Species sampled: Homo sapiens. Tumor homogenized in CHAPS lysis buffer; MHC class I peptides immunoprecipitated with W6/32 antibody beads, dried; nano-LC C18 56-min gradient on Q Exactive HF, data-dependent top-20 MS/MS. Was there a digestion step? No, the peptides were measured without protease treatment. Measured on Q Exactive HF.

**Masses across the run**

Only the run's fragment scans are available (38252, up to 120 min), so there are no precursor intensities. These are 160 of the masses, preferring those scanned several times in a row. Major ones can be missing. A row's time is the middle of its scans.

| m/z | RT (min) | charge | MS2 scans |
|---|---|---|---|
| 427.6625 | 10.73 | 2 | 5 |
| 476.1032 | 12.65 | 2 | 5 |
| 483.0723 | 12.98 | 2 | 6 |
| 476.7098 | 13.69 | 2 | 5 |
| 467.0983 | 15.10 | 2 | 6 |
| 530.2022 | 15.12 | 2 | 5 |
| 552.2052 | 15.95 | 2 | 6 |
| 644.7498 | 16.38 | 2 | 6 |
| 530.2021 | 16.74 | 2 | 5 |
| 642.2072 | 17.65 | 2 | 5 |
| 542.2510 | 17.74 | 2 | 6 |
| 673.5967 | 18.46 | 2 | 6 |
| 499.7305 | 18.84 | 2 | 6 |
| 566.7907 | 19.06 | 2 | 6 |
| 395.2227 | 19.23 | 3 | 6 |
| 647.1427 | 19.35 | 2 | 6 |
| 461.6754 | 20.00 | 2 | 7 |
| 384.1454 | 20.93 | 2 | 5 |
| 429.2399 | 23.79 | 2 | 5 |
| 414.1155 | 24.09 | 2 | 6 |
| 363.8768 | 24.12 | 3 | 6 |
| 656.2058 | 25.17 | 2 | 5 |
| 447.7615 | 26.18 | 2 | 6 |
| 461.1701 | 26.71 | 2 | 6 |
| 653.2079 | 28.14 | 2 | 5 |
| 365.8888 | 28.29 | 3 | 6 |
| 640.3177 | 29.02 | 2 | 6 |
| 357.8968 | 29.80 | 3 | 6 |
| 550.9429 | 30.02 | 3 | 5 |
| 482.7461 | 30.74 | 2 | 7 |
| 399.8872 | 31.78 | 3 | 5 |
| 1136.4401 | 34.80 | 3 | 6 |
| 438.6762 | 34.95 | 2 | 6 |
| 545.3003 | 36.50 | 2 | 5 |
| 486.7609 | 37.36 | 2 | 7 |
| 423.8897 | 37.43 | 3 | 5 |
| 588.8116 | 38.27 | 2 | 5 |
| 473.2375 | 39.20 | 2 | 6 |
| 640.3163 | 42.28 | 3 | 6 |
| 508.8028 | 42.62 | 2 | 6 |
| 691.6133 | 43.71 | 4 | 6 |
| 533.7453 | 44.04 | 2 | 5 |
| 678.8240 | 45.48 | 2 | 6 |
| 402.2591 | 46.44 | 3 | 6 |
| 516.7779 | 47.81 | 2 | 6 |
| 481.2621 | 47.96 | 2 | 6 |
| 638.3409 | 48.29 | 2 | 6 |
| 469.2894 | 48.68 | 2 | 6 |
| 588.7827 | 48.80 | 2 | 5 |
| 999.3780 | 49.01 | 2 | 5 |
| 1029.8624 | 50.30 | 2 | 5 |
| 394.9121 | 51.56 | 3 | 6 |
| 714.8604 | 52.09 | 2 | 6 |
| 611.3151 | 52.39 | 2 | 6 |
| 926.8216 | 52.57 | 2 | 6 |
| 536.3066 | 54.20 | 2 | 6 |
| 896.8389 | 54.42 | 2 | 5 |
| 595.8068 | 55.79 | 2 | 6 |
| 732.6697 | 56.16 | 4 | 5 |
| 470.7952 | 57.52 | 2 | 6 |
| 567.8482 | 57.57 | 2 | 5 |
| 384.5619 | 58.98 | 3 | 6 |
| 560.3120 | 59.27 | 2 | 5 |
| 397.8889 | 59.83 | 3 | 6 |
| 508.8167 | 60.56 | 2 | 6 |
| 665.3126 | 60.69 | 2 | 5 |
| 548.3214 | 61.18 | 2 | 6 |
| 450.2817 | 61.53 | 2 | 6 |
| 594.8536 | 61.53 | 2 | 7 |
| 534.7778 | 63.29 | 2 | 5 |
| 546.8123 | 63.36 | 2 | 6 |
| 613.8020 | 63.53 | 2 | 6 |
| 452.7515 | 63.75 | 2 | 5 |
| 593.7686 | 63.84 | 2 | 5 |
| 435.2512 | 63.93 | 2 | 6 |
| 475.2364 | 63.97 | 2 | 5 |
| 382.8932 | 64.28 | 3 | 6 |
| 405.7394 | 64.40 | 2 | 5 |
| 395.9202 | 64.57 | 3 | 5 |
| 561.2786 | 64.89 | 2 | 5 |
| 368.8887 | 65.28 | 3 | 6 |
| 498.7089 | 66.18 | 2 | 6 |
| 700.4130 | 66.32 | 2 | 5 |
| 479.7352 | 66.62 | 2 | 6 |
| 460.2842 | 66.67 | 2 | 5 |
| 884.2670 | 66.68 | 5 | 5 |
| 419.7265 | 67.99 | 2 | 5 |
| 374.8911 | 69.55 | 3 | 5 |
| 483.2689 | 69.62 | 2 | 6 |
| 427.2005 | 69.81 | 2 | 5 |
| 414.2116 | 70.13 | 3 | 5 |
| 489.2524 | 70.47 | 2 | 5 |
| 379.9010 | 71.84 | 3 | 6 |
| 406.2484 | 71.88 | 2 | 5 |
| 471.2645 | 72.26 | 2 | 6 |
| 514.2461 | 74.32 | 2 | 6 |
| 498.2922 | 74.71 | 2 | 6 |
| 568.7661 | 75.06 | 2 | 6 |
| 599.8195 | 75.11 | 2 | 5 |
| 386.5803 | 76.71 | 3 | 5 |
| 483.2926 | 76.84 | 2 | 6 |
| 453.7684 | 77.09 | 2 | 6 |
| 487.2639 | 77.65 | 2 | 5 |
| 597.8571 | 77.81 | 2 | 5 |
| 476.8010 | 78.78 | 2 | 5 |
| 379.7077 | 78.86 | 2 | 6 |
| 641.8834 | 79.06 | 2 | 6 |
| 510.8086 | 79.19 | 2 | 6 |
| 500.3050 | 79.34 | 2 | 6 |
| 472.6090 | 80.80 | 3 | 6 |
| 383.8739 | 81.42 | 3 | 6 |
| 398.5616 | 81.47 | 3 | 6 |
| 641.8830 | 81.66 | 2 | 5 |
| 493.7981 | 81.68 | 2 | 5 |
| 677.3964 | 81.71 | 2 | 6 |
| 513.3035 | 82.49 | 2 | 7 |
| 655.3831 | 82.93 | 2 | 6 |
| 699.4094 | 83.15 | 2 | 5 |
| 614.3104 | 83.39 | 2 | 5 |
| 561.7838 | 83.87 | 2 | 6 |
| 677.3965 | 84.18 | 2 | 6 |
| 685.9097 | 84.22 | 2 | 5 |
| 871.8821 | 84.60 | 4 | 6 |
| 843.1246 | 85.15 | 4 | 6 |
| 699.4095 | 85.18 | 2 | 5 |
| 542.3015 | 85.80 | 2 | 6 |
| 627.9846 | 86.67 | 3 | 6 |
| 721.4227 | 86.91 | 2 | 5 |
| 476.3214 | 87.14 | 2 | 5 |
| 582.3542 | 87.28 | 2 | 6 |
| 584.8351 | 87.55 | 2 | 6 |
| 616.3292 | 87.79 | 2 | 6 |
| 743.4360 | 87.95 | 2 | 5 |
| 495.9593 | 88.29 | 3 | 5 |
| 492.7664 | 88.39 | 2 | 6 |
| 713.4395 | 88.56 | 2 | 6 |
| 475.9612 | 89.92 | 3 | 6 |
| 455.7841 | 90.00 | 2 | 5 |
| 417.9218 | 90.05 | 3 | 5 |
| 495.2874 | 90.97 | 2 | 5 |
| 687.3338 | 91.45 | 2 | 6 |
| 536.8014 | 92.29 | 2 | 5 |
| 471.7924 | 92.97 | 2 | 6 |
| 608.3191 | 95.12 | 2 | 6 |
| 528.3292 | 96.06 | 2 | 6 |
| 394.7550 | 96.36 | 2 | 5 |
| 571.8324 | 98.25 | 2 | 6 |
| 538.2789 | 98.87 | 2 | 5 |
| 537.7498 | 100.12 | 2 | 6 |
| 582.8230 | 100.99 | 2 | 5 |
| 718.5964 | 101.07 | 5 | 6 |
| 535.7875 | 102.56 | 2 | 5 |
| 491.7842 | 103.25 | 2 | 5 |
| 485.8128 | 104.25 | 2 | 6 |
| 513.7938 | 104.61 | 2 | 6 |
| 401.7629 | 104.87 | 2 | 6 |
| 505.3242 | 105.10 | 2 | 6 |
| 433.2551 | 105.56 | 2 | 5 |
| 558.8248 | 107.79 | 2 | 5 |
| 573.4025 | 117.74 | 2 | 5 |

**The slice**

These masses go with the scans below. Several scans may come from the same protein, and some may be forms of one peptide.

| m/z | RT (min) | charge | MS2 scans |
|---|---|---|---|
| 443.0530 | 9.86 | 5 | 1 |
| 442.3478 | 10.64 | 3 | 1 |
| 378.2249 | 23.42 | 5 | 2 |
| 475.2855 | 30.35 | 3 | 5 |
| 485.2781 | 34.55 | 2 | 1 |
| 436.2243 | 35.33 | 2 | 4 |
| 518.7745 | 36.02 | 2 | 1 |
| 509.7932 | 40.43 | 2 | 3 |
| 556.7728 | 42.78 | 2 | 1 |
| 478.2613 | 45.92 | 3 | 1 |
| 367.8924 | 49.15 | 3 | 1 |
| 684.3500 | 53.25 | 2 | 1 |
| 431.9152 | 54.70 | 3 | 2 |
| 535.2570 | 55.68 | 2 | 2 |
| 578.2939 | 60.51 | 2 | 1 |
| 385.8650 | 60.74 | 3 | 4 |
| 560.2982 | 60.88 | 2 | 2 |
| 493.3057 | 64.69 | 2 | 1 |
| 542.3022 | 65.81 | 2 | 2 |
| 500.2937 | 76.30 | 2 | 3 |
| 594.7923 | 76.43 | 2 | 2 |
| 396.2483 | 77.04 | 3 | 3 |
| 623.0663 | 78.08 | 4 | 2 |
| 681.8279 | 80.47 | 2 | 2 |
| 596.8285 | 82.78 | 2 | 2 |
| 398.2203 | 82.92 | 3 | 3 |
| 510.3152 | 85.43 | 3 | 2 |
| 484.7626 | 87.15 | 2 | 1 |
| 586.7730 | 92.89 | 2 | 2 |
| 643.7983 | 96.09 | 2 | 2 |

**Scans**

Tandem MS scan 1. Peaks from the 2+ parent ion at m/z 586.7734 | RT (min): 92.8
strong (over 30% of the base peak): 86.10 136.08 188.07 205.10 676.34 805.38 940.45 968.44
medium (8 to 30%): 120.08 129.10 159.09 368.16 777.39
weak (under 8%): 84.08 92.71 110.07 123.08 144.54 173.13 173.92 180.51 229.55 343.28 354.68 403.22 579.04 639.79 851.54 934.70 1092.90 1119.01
Fragment annotation:
ion	m/z
y1 +W	205.10
y2 +Y	368.16
b6	676.34
b7 +E	805.38
b8 +Y	968.44
a7	777.39
a8	940.45
Imm-L/I	86.10
Imm-F	120.08
Imm-Y	136.08
Imm-W	159.09
Candidates, best first:
- GRISFDEYW (90%)

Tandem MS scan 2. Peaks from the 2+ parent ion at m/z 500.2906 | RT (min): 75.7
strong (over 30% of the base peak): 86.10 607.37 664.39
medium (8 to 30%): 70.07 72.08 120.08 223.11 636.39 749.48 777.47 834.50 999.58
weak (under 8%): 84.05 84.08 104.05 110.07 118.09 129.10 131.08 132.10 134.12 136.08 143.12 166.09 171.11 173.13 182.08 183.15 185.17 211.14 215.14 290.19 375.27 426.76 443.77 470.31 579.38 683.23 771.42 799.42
Fragment annotation:
ion	m/z
y1 +F	166.09
y2 +G	223.11
b4	470.31
b5 +H	607.37
b6 +G	664.39
b7 +L	777.47
b8 +G	834.50
a5	579.38
a6	636.39
a7	749.48
internal GL-CO	143.12
internal GL	171.11
Imm-L/I	86.10
Imm-H	110.07
Imm-F	120.08
Candidates, best first:
- SRILHGLGF (99%)

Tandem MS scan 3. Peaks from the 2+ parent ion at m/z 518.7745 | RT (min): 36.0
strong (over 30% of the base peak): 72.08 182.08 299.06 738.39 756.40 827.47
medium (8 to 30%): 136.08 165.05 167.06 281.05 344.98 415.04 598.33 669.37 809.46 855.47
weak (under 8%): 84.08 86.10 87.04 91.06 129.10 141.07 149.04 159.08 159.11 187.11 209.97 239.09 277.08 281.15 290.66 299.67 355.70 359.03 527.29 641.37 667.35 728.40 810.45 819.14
Fragment annotation:
ion	m/z
y1 +Y	182.08
y2 +V	281.15
b5	527.29
b6 +A	598.33
b6(2+)	299.67
b7 +A	669.37
b8 +S	756.40
b9 +V	855.47
b6-H2O(2+)	290.66
b8-H2O	738.39
a7	641.37
a8	728.40
a9	827.47
internal VS-CO	159.11
internal VS	187.11
Imm-V	72.08
Imm-Y	136.08
Candidates, best first:
- RPVSSAASVY (99%)

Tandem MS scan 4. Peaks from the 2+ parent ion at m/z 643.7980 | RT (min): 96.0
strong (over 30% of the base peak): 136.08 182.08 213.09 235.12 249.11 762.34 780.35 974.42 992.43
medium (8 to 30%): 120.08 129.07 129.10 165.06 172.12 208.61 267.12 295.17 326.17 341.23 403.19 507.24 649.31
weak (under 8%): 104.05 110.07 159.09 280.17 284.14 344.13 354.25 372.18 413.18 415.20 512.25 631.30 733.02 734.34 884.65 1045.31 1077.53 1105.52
Fragment annotation:
ion	m/z
y1 +Y	182.08
y2 +L	295.17
y4 +PD	507.24
b2 +HP	235.12
b5 +WEV	649.31
b6 +M	780.35
b8 +PD	992.43
b9 +L	1105.52
b3-H2O	403.19
b5-H2O	631.30
b6-H2O	762.34
b8-H2O	974.42
internal PD	213.09
internal PW	284.14
internal PDL	326.17
internal MPD	344.13
internal PWE	413.18
internal WEV	415.20
internal PWEV	512.25
Imm-M	104.05
Imm-H	110.07
Imm-Y	136.08
Imm-W	159.09
Candidates, best first:
- HPWEVMPDLY (99%)

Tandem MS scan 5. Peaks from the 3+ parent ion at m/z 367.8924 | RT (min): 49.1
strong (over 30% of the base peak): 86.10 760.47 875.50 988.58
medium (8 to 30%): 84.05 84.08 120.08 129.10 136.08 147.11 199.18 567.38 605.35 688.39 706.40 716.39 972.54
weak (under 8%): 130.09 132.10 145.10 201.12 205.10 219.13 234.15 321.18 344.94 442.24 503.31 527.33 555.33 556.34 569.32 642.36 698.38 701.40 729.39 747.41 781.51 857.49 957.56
Fragment annotation:
ion	m/z
y1 +K	147.11
y2 +S	234.15
y3 +S	321.18
y7	760.47
y8 +D	875.50
y9 +I	988.58
b5	555.33
y1-H2O	129.10
y1-NH3	130.09
y8-H2O	857.49
a2	199.18
a5	527.33
internal LS	201.12
internal IDGR	442.24
Imm-K-NH3	84.08
Imm-L/I	86.10
Candidates, best first:
- IIDGRILSSK (99%)

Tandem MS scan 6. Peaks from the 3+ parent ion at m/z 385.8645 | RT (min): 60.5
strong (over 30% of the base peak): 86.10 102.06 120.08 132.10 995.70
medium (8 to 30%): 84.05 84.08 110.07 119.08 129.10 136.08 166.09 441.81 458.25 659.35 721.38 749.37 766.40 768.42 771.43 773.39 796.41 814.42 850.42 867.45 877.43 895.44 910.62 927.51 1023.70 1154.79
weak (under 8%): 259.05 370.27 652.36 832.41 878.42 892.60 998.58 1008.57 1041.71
Fragment annotation:
ion	m/z
y1 +L	132.10
b5	652.36
b6 +N	766.40
b7 +E	895.44
b6-NH3	749.37
b7-H2O	877.43
b7-NH3	878.42
a7	867.45
Imm-E-H2O	84.05
Imm-K-NH3	84.08
Imm-L/I	86.10
Imm-E	102.06
Imm-F	120.08
Imm-Y	136.08
Candidates, best first:
- KRGYFNEEL (99%)

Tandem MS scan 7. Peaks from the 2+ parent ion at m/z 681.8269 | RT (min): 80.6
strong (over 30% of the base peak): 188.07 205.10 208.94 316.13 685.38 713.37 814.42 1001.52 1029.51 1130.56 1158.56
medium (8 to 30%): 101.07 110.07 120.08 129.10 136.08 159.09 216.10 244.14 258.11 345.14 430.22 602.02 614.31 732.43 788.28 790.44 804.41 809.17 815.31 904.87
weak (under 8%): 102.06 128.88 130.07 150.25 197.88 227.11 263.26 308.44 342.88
Fragment annotation:
ion	m/z
y1 +W	205.10
b2 +SR	244.14
b3 +W	430.22
b5 +PS	614.31
b6 +V	713.37
b7 +T	814.42
b9 +SQ	1029.51
b10 +E	1158.56
y2-H2O	316.13
b2-NH3	227.11
a6	685.38
a9	1001.52
a10	1130.56
internal SQ	216.10
internal QE	258.11
internal SQE	345.14
Imm-Q	101.07
Imm-E	102.06
Imm-W	159.09
Candidates, best first:
- SRWPSVTSQEW (99%)

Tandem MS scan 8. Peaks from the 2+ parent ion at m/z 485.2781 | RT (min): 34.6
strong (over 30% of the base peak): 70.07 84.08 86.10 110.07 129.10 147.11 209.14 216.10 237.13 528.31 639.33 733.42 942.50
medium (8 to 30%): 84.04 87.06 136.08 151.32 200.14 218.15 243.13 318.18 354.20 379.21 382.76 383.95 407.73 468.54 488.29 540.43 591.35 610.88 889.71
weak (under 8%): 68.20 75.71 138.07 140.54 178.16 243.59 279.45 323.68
Fragment annotation:
ion	m/z
y1 +K	147.11
y2 +A	218.15
y5 +PYI	591.35
y7 +AA	733.42
b2 +HV	237.13
b4 +AA	379.21
b6 +PY	639.33
y1-H2O	129.10
y2-H2O	200.14
a2	209.14
Imm-P	70.07
Imm-K-NH3	84.08
Imm-L/I	86.10
Imm-H	110.07
Imm-Y	136.08
Candidates, best first:
- HVAAPYIAK (99%)

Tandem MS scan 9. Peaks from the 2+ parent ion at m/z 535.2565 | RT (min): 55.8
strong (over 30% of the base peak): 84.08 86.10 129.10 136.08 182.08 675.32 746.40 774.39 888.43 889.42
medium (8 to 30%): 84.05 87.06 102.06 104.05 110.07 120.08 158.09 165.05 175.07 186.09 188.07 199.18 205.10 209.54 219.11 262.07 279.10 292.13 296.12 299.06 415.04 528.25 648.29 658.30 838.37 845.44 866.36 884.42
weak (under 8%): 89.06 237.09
Fragment annotation:
ion	m/z
y1 +Y	182.08
y2 +N	296.12
y7	884.42
b2 +NA	186.09
b5 +ARD	528.25
b6 +F	675.32
b7 +V	774.39
b8 +N	888.43
y2-NH3	279.10
b6-NH3	658.30
a1	87.06
a2	158.09
a7	746.40
Imm-F	120.08
Imm-Y	136.08
Candidates, best first:
- NAARDFVNY (99%)

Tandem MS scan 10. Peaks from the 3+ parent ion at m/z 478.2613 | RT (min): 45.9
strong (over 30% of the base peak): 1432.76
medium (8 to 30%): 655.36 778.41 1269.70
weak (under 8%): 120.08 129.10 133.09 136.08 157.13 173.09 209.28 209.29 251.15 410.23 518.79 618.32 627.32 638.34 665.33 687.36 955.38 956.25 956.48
Fragment annotation:
ion	m/z
y5	665.33
y6 +I	778.41
b5	655.36
b3-NH3	410.23
b5-NH3	638.34
b8-NH3(2+)	518.79
precursor	1432.76
Imm-Y	136.08
Candidates, best first:
- RRNLDIERPTY (60%)
- something else (40%)

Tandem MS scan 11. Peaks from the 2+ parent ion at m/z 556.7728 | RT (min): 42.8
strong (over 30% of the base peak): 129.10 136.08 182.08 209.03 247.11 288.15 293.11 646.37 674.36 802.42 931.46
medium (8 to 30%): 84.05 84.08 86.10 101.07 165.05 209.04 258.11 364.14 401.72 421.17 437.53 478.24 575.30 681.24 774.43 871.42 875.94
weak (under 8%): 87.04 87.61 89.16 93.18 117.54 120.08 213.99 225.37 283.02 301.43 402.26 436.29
Fragment annotation:
ion	m/z
y1 +Y	182.08
b4	478.24
b5 +P	575.30
b5(2+)	288.15
b6 +V	674.36
b7 +Q	802.42
b7(2+)	401.72
b8 +E	931.46
y2-H2O	293.11
y3-H2O	421.17
a6	646.37
a7	774.43
internal QE	258.11
Imm-E-H2O	84.05
Imm-Q	101.07
Imm-Y	136.08
Candidates, best first:
- GRTYPVQEY (99%)

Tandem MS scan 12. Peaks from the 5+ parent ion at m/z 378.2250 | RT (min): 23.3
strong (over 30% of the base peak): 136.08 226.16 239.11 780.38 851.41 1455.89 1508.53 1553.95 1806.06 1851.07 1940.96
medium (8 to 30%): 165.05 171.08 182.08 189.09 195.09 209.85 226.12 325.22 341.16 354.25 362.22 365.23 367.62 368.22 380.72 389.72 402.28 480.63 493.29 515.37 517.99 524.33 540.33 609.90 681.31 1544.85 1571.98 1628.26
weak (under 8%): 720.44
Fragment annotation:
ion	m/z
y13(3+)	517.99
b2 +HT	239.11
b6(2+)	389.72
b12	1455.89
y2-H2O	189.09
b6-H2O(2+)	380.72
b8-H2O(2+)	493.29
Candidates, best first:
- HTPKKWPKKPKVPQST (90%)

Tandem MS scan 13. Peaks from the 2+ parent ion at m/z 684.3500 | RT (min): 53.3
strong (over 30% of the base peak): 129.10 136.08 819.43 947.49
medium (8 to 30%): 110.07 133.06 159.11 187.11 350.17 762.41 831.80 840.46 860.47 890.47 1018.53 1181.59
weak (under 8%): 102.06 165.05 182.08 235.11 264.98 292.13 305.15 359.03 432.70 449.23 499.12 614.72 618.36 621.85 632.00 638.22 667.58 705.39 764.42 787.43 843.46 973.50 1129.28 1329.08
Fragment annotation:
ion	m/z
y6	618.36
y7 +S	705.39
y8 +G	762.41
y9 +G	819.43
y10 +A	890.47
y11 +G	947.49
y12 +A	1018.53
y13 +Y	1181.59
b2 +SV	187.11
b3 +Y	350.17
a2	159.11
internal YA	235.11
internal YAG	292.13
Imm-Y	136.08
Candidates, best first:
- SVYAGAGGSGSRISV (99%)

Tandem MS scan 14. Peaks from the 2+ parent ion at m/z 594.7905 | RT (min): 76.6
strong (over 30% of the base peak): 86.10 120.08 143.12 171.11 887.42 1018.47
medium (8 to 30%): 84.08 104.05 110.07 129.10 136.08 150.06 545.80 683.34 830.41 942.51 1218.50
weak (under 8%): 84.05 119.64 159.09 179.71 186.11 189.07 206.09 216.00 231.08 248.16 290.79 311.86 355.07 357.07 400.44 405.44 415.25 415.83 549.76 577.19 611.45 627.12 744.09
Fragment annotation:
ion	m/z
y2 +TK	248.16
y7	683.34
y8 +F	830.41
y9 +G	887.42
y10 +M	1018.47
b2 +AV	171.11
y1-H2O	129.10
a2	143.12
internal MG	189.07
Imm-K-NH3	84.08
Imm-M	104.05
Imm-F	120.08
Candidates, best first:
- AVMGFSGFGSTK (90%)

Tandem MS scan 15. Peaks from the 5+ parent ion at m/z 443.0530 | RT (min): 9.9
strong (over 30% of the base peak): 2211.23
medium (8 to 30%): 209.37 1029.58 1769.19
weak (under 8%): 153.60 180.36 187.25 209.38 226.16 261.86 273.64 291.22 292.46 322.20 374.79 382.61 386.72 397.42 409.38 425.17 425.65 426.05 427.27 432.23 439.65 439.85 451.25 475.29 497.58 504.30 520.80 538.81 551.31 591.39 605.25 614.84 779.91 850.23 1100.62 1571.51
Fragment annotation:
ion	m/z
y5(2+)	322.20
y6(2+) +E	386.72
y7(2+) +E	451.25
y8 +K	1029.58
y9 +A	1100.62
y11(2+) +GA	614.84
b2 +PK	226.16
b10(2+)	520.80
precursor-NH3(5+)	439.65
precursor	2211.23
precursor-NH3(5+) M+1	439.85
Candidates, best first:
- PKRKVSSAEGAAKEEPKRRS (90%)

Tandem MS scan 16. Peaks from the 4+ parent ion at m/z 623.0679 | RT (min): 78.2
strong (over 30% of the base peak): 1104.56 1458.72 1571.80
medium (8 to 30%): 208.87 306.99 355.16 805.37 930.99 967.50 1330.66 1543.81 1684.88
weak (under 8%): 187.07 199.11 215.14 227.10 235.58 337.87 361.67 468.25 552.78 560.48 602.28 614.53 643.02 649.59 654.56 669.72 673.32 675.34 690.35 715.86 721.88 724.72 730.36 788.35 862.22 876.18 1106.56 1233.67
Fragment annotation:
ion	m/z
y8	805.37
b8	967.50
b9 +H	1104.56
b9(2+)	552.78
b11 +PE	1330.66
b12 +Q	1458.72
b13 +L	1571.80
b14 +I	1684.88
y2-NH3	187.07
y8-NH3	788.35
y19-H2O(2+)	1106.56
a13	1543.81
internal PE-CO	199.11
internal IT	215.14
internal PE	227.10
internal PEQ	355.16
internal PEQL	468.25
Candidates, best first:
- TGTYRQLFHPEQLITGKEDAAN (90%)

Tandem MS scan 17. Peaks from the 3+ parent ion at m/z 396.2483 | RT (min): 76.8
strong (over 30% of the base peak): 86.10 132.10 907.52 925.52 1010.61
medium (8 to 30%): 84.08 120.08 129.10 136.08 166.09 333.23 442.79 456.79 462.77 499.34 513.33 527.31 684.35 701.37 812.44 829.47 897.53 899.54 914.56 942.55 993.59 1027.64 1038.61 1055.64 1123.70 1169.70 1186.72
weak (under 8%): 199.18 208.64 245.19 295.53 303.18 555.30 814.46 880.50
Fragment annotation:
ion	m/z
y1 +L	132.10
y2 +L	245.19
b5	701.37
b6 +K	829.47
b7 +L	942.55
b8 +L	1055.64
b5-NH3	684.35
b6-NH3	812.44
b7-NH3	925.52
b7-H2O(2+)	462.77
b8-NH3	1038.61
a7	914.56
a8	1027.64
Imm-K-NH3	84.08
Imm-L/I	86.10
Candidates, best first:
- KRTWEKLLL (90%)

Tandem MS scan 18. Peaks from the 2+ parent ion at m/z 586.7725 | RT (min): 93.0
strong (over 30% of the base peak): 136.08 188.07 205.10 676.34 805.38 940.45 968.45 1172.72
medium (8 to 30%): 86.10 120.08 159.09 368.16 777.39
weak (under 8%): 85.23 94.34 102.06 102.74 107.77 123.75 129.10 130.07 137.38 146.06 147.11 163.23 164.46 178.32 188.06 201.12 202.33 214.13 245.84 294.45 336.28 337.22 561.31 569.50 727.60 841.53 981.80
The same precursor as scan 1 and at about the same time. Shared peaks include that scan's b6, b7, b8, y1 and y2.
Fragment annotation:
ion	m/z
y1 +W	205.10
y2 +Y	368.16
b2 +GR	214.13
b5 +ISF	561.31
b6 +D	676.34
b7 +E	805.38
b8 +Y	968.45
a7	777.39
a8	940.45
internal IS	201.12
Imm-L/I	86.10
Imm-E	102.06
Imm-F	120.08
Imm-Y	136.08
Imm-W	159.09
Candidates, best first:
- GRISFDEYW (99%)

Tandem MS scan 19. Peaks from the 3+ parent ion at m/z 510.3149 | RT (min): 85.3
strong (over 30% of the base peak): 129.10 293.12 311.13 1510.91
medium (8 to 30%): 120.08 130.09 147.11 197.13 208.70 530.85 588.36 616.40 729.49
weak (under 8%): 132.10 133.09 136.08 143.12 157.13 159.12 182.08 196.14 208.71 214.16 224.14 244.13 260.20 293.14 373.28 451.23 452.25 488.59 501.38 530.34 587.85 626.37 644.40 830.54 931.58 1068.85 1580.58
Fragment annotation:
ion	m/z
y1 +K	147.11
y2 +L	260.20
y3 +L	373.28
y4 +K	501.38
y5 +D	616.40
y6 +L	729.49
y7 +T	830.54
y8 +T	931.58
y9(2+) +K	530.34
y10(2+) +D	587.85
y11(2+) +I	644.40
y1-H2O	129.10
y1-NH3	130.09
b2-H2O	224.14
b4-H2O	452.25
b11-H2O(2+)	626.37
a2	214.16
Candidates, best first:
- QLIDKTTLDKLLK (99%)

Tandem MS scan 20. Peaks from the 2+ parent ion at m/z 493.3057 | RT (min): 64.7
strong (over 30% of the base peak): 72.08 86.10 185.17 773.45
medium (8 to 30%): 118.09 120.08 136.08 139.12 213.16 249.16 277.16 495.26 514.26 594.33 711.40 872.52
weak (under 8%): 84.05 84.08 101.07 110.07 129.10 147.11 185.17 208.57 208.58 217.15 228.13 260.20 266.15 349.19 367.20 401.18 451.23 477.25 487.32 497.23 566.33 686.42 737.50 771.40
Fragment annotation:
ion	m/z
y1 +K	147.11
y2 +L	260.20
y4 +NL	487.32
y6 +AQ	686.42
y7 +S	773.45
y8 +V	872.52
b2 +IV	213.16
y1-H2O	129.10
a2	185.17
internal NL	228.13
internal SAQN	401.18
Imm-V	72.08
Imm-Q-NH3	84.05
Imm-K-NH3	84.08
Imm-L/I	86.10
Imm-Q	101.07
Candidates, best first:
- IVSAQNLLK (99%)

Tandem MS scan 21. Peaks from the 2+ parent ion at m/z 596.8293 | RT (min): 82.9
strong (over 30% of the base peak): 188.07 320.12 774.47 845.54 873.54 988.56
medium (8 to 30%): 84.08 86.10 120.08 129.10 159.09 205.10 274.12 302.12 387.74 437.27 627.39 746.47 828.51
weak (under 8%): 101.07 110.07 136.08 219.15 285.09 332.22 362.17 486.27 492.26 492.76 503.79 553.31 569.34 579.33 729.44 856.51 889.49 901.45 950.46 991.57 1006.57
Fragment annotation:
ion	m/z
y1 +W	205.10
y2 +D	320.12
b5	627.39
b6 +F	774.47
b6(2+)	387.74
b7 +V	873.54
b7(2+)	437.27
b8 +D	988.56
y2-H2O	302.12
b7-NH3	856.51
b8-NH3(2+)	486.27
a6	746.47
a7	845.54
internal FVD	362.17
Imm-K-NH3	84.08
Imm-L/I	86.10
Imm-Q	101.07
Imm-F	120.08
Imm-W	159.09
Candidates, best first:
- KRTIQFVDW (99%)

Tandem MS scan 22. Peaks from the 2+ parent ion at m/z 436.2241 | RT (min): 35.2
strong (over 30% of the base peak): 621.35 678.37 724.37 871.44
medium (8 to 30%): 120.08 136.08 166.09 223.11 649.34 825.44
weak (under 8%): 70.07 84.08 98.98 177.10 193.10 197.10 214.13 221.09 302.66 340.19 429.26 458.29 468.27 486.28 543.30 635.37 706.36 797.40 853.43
Fragment annotation:
ion	m/z
y1 +F	166.09
y2 +G	223.11
b2 +GR	214.13
b4 +SK	429.26
b5 +G	486.28
b6 +Y	649.34
b7 +G	706.36
y7-NH3	797.40
b2-NH3	197.10
b5-H2O	468.27
a5	458.29
a6	621.35
a7	678.37
precursor	871.44
Imm-K-NH3	84.08
Imm-F	120.08
Imm-Y	136.08
Candidates, best first:
- GRSKGYGF (99%)

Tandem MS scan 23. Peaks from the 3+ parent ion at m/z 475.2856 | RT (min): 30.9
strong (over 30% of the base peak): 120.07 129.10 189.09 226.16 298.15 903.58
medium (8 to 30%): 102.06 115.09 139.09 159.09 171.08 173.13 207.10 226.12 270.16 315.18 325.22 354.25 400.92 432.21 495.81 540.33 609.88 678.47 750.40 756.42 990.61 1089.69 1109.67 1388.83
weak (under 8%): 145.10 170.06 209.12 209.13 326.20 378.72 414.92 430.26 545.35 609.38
Fragment annotation:
ion	m/z
y1 +T	120.07
y2 +S	207.10
y4 +PQ	432.21
y7 +PKV	756.42
y7(2+)	378.72
y10 +PKK	1109.67
b2 +KW	315.18
b4 +PK	540.33
b9	1089.69
b9(2+)	545.35
b10(2+) +Q	609.38
y1-H2O	102.06
y2-H2O	189.09
b2-NH3	298.15
b5-NH3(2+)	326.20
internal PKV	325.22
internal PKK	354.25
internal PKKPKV	678.47
Imm-W	159.09
Candidates, best first:
- KWPKKPKVPQST (99%)

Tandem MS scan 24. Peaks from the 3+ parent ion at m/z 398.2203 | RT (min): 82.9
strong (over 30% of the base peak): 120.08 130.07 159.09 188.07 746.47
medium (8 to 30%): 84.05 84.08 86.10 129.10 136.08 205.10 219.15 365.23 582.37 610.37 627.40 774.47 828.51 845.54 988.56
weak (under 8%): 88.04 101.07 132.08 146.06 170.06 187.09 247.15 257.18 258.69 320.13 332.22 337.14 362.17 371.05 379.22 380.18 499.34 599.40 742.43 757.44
The same neutral mass as scan 21, at another charge and at about the same time. The peaks in common include that scan's b5, b6, b8, y1 and y2.
Fragment annotation:
ion	m/z
y1 +W	205.10
y2 +D	320.13
b4	499.34
b5 +Q	627.40
b6 +F	774.47
b8 +VD	988.56
y1-H2O	187.09
b5-NH3	610.37
b6-NH3	757.44
b6-NH3(2+)	379.22
a5	599.40
a6	746.47
internal FVD	362.17
Imm-Q-NH3	84.05
Imm-K-NH3	84.08
Imm-L/I	86.10
Imm-D	88.04
Imm-Q	101.07
Imm-F	120.08
Imm-W	159.09
Candidates, best first:
- KRTIQFVDW (99%)

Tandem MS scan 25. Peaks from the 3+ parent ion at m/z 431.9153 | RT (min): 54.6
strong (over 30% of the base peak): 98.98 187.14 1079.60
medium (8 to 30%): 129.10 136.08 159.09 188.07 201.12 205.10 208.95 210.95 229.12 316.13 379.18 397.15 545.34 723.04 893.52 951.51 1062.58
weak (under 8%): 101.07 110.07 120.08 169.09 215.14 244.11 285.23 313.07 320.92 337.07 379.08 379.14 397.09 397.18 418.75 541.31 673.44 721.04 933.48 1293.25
Fragment annotation:
ion	m/z
y4	545.34
y5 +K	673.44
y6(2+) +Y	418.75
y7 +G	893.52
y8 +W	1079.60
b2 +TI	215.14
y1-H2O	129.10
y8-NH3	1062.58
a2	187.14
internal WG	244.11
Imm-Y	136.08
Imm-W	159.09
Candidates, best first:
- TIWGYKELRK (99%)

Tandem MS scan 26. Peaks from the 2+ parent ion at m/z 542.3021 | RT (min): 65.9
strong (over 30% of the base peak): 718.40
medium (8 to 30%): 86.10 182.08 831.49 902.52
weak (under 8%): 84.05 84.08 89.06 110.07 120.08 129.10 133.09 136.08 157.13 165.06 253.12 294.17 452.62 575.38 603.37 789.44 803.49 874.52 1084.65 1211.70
Fragment annotation:
ion	m/z
y1 +Y	182.08
y2 +A	253.12
b2 +HR	294.17
b5 +LPV	603.37
b6 +D	718.40
b7 +I	831.49
b8 +A	902.52
a5	575.38
a7	803.49
a8	874.52
Imm-L/I	86.10
Imm-H	110.07
Imm-Y	136.08
Candidates, best first:
- HRLPVDIAY (98%)

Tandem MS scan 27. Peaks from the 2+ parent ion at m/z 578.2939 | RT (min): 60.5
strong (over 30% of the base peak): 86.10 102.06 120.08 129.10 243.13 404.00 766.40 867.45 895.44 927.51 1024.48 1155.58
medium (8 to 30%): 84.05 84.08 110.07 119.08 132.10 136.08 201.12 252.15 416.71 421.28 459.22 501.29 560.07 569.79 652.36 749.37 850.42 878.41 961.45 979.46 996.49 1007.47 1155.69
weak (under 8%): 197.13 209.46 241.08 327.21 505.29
The same neutral mass as scan 6, at another charge and at about the same time. The peaks in common include scan 6's b5, b6, b7 and y1.
Fragment annotation:
ion	m/z
y1 +L	132.10
b4	505.29
b5 +F	652.36
b6 +N	766.40
b7 +E	895.44
b8 +E	1024.48
y2-H2O	243.13
b6-NH3	749.37
b7-NH3	878.41
a7	867.45
a8	996.49
precursor-NH3(2+)	569.79
precursor	1155.58
Imm-E-H2O	84.05
Imm-K-NH3	84.08
Imm-L/I	86.10
Imm-E	102.06
Imm-F	120.08
Imm-Y	136.08
Candidates, best first:
- KRGYFNEEL (99%)

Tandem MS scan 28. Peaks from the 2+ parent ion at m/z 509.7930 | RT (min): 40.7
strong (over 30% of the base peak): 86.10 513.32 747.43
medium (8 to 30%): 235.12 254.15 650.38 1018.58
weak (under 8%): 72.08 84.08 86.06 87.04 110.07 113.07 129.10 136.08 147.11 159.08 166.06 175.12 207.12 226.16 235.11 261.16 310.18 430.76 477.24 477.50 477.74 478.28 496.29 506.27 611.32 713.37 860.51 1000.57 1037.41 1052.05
Fragment annotation:
ion	m/z
y1 +R	175.12
y4 +PLQ	513.32
y5 +H	650.38
y6 +P	747.43
y7 +L	860.51
y7(2+)	430.76
b2 +GT	159.08
b5 +LPH	506.27
y4-NH3	496.29
b3-H2O	254.15
a5	478.28
precursor	1018.58
internal PH-CO	207.12
internal PH	235.12
Imm-L/I	86.10
Imm-H	110.07
Candidates, best first:
- GTLPHPLQR (99%)

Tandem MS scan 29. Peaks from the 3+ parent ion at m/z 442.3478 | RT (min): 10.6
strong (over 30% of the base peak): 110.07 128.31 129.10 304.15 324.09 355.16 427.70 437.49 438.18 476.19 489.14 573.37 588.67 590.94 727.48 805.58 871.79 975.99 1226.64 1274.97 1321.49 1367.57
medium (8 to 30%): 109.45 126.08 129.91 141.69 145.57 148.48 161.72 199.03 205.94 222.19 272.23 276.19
Fragment annotation: none made
Candidates, best first: not identified

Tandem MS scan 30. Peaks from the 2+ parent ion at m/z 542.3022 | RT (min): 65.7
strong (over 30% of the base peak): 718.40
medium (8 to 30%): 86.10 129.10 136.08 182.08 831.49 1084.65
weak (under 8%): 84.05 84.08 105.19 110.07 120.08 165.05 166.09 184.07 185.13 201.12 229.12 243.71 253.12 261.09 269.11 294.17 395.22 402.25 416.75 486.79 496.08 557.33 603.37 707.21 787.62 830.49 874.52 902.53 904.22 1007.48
The same precursor as scan 26 and at about the same time. Recurring here: scan 26's b2, b5, b6, b7, b8, y1 and y2.
Fragment annotation:
ion	m/z
y1 +Y	182.08
y2 +A	253.12
b2 +HR	294.17
b5 +LPV	603.37
b6 +D	718.40
b7 +I	831.49
b8 +A	902.53
internal IA	185.13
internal DI-CO	201.12
internal DI	229.12
Imm-L/I	86.10
Imm-H	110.07
Imm-Y	136.08
Candidates, best first:
- HRLPVDIAY (98%)

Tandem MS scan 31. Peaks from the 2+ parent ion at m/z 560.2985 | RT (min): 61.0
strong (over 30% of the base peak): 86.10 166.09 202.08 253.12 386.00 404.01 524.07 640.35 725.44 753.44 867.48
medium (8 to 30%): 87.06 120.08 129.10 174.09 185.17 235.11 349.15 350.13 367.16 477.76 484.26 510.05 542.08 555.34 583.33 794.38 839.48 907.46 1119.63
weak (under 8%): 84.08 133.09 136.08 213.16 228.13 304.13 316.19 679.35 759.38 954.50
Fragment annotation:
ion	m/z
y1 +F	166.09
y2 +S	253.12
y3 +N	367.16
b5	484.26
b6 +V	583.33
b7 +G	640.35
b8 +I	753.44
b9 +N	867.48
b10 +S	954.50
b10(2+)	477.76
y2-H2O	235.11
y3-H2O	349.15
y3-NH3	350.13
a6	555.34
a8	725.44
a9	839.48
internal NS-CO	174.09
internal NS	202.08
internal IN	228.13
Imm-L/I	86.10
Imm-N	87.06
Imm-F	120.08
Candidates, best first:
- VRGGNVGINSF (99%)

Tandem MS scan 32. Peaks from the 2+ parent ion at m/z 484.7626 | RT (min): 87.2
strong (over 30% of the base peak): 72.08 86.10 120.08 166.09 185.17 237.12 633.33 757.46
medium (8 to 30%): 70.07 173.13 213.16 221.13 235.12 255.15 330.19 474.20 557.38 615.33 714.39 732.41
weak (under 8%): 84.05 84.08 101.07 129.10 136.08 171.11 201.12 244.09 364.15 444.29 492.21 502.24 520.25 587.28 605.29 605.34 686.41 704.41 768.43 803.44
Fragment annotation:
ion	m/z
y1 +F	166.09
y2 +A	237.12
b2 +HP	235.12
b5 +LGD	520.25
b6 +I	633.33
b7 +V	732.41
b8 +A	803.44
b3-H2O	330.19
b5-H2O	502.24
b6-H2O	615.33
b7-H2O	714.39
a6	605.34
a7	704.41
internal LG	171.11
internal IV-CO	185.17
internal IV	213.16
Imm-P	70.07
Imm-V	72.08
Imm-L/I	86.10
Imm-F	120.08
Candidates, best first:
- HPLGDIVAF (90%)

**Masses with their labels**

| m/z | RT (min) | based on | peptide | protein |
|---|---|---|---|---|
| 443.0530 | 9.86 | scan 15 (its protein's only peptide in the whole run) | PKRKVSSAEGAAKEEPKRRS | HMGN1 (rests on one peptide) |
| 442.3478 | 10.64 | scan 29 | unassigned | - |
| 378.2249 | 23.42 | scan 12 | HTPKKWPKKPKVPQST | RSL1D1 |
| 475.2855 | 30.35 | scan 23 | KWPKKPKVPQST | RSL1D1 |
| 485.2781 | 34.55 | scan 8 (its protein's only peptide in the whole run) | HVAAPYIAK | ADNP (rests on one peptide) |
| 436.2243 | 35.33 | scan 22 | GRSKGYGF | RBM23 (or a close relative) |
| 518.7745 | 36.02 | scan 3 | RPVSSAASVY | KRT18 (or a close relative) |
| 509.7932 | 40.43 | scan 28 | GTLPHPLQR | SCNN1A |
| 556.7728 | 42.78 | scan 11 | GRTYPVQEY | DHX9 |
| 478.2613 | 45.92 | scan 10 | RRNLDIERPTY (uncertain) | TUBA1A (or a close relative), if the peptide is right |
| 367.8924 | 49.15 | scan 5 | IIDGRILSSK | TNS3 |
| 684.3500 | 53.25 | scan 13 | SVYAGAGGSGSRISV | KRT18 (or a close relative) |
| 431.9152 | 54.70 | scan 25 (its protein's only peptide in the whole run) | TIWGYKELRK | CTNND1 (rests on one peptide) |
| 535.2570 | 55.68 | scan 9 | NAARDFVNY | DHX9 |
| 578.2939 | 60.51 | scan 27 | KRGYFNEEL | DSP |
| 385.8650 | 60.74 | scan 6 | KRGYFNEEL | DSP |
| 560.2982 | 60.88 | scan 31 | VRGGNVGINSF | FASN |
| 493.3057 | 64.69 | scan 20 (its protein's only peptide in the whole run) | IVSAQNLLK | LINE-1 retrotransposable element ORF2 protein (O00370) (rests on one peptide) |
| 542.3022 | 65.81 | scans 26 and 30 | HRLPVDIAY | DSP |
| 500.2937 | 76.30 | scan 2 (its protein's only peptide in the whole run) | SRILHGLGF | ABCF2 (rests on one peptide) |
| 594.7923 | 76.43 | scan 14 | AVMGFSGFGSTK | ZMAT2 |
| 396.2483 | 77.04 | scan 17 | KRTWEKLLL | RPSA2 (or a close relative) |
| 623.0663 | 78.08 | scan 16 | TGTYRQLFHPEQLITGKEDAAN | TUBA1A (or a close relative) |
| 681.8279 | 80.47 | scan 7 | SRWPSVTSQEW | SCNN1A |
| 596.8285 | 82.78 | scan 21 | KRTIQFVDW | TUBA1A (or a close relative) |
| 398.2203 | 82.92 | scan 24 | KRTIQFVDW | TUBA1A (or a close relative) |
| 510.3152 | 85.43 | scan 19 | QLIDKTTLDKLLK | DSP |
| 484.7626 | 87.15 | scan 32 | HPLGDIVAF | FASN |
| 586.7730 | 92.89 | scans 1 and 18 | GRISFDEYW | S100A16 |
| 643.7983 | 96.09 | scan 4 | HPWEVMPDLY | RPSA2 (or a close relative) |

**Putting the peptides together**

- Scans 3 and 13: 2 peptides of Keratin, type I cytoskeletal 18 (KRT18, P05783). These scans cover residues 27-48 of its 430 residues.
- Scans 4 and 17: 2 peptides of Small ribosomal subunit protein uS2B (RPSA2, A0A8I5KQE6). These scans cover residues 52-60 and 193-202 of its 295 residues. Each could also come from a close relative.
- Scans 6, 19, 26, 27 and 30: 3 peptides of Desmoplakin (DSP, P15924). These scans cover residues 1984-1996 and 2384-2401 of its 2871 residues.
- Scans 7 and 28: 2 peptides of Epithelial sodium channel subunit alpha (SCNN1A, P37088). These scans cover residues 182-190 and 491-501 of its 669 residues.
- Scans 9 and 11: 2 peptides of ATP-dependent RNA helicase A (DHX9, Q08211). These scans cover residues 60-68 and 565-573 of its 1270 residues.
- Scans 12 and 23: 2 peptides of Ribosomal L1 domain-containing protein 1 (RSL1D1, O76021). These scans cover residues 475-490 of its 490 residues.
- Scans 16, 21 and 24: 2 peptides of Tubulin alpha-1A chain (TUBA1A, Q71U36). These scans cover residues 80-101 and 338-346 of its 451 residues. Each could also come from a close relative. Scan 10 may belong here too.
- Scans 31 and 32: 2 peptides of Fatty acid synthase (FASN, P49327). These scans cover residues 383-393 and 1351-1359 of its 2511 residues.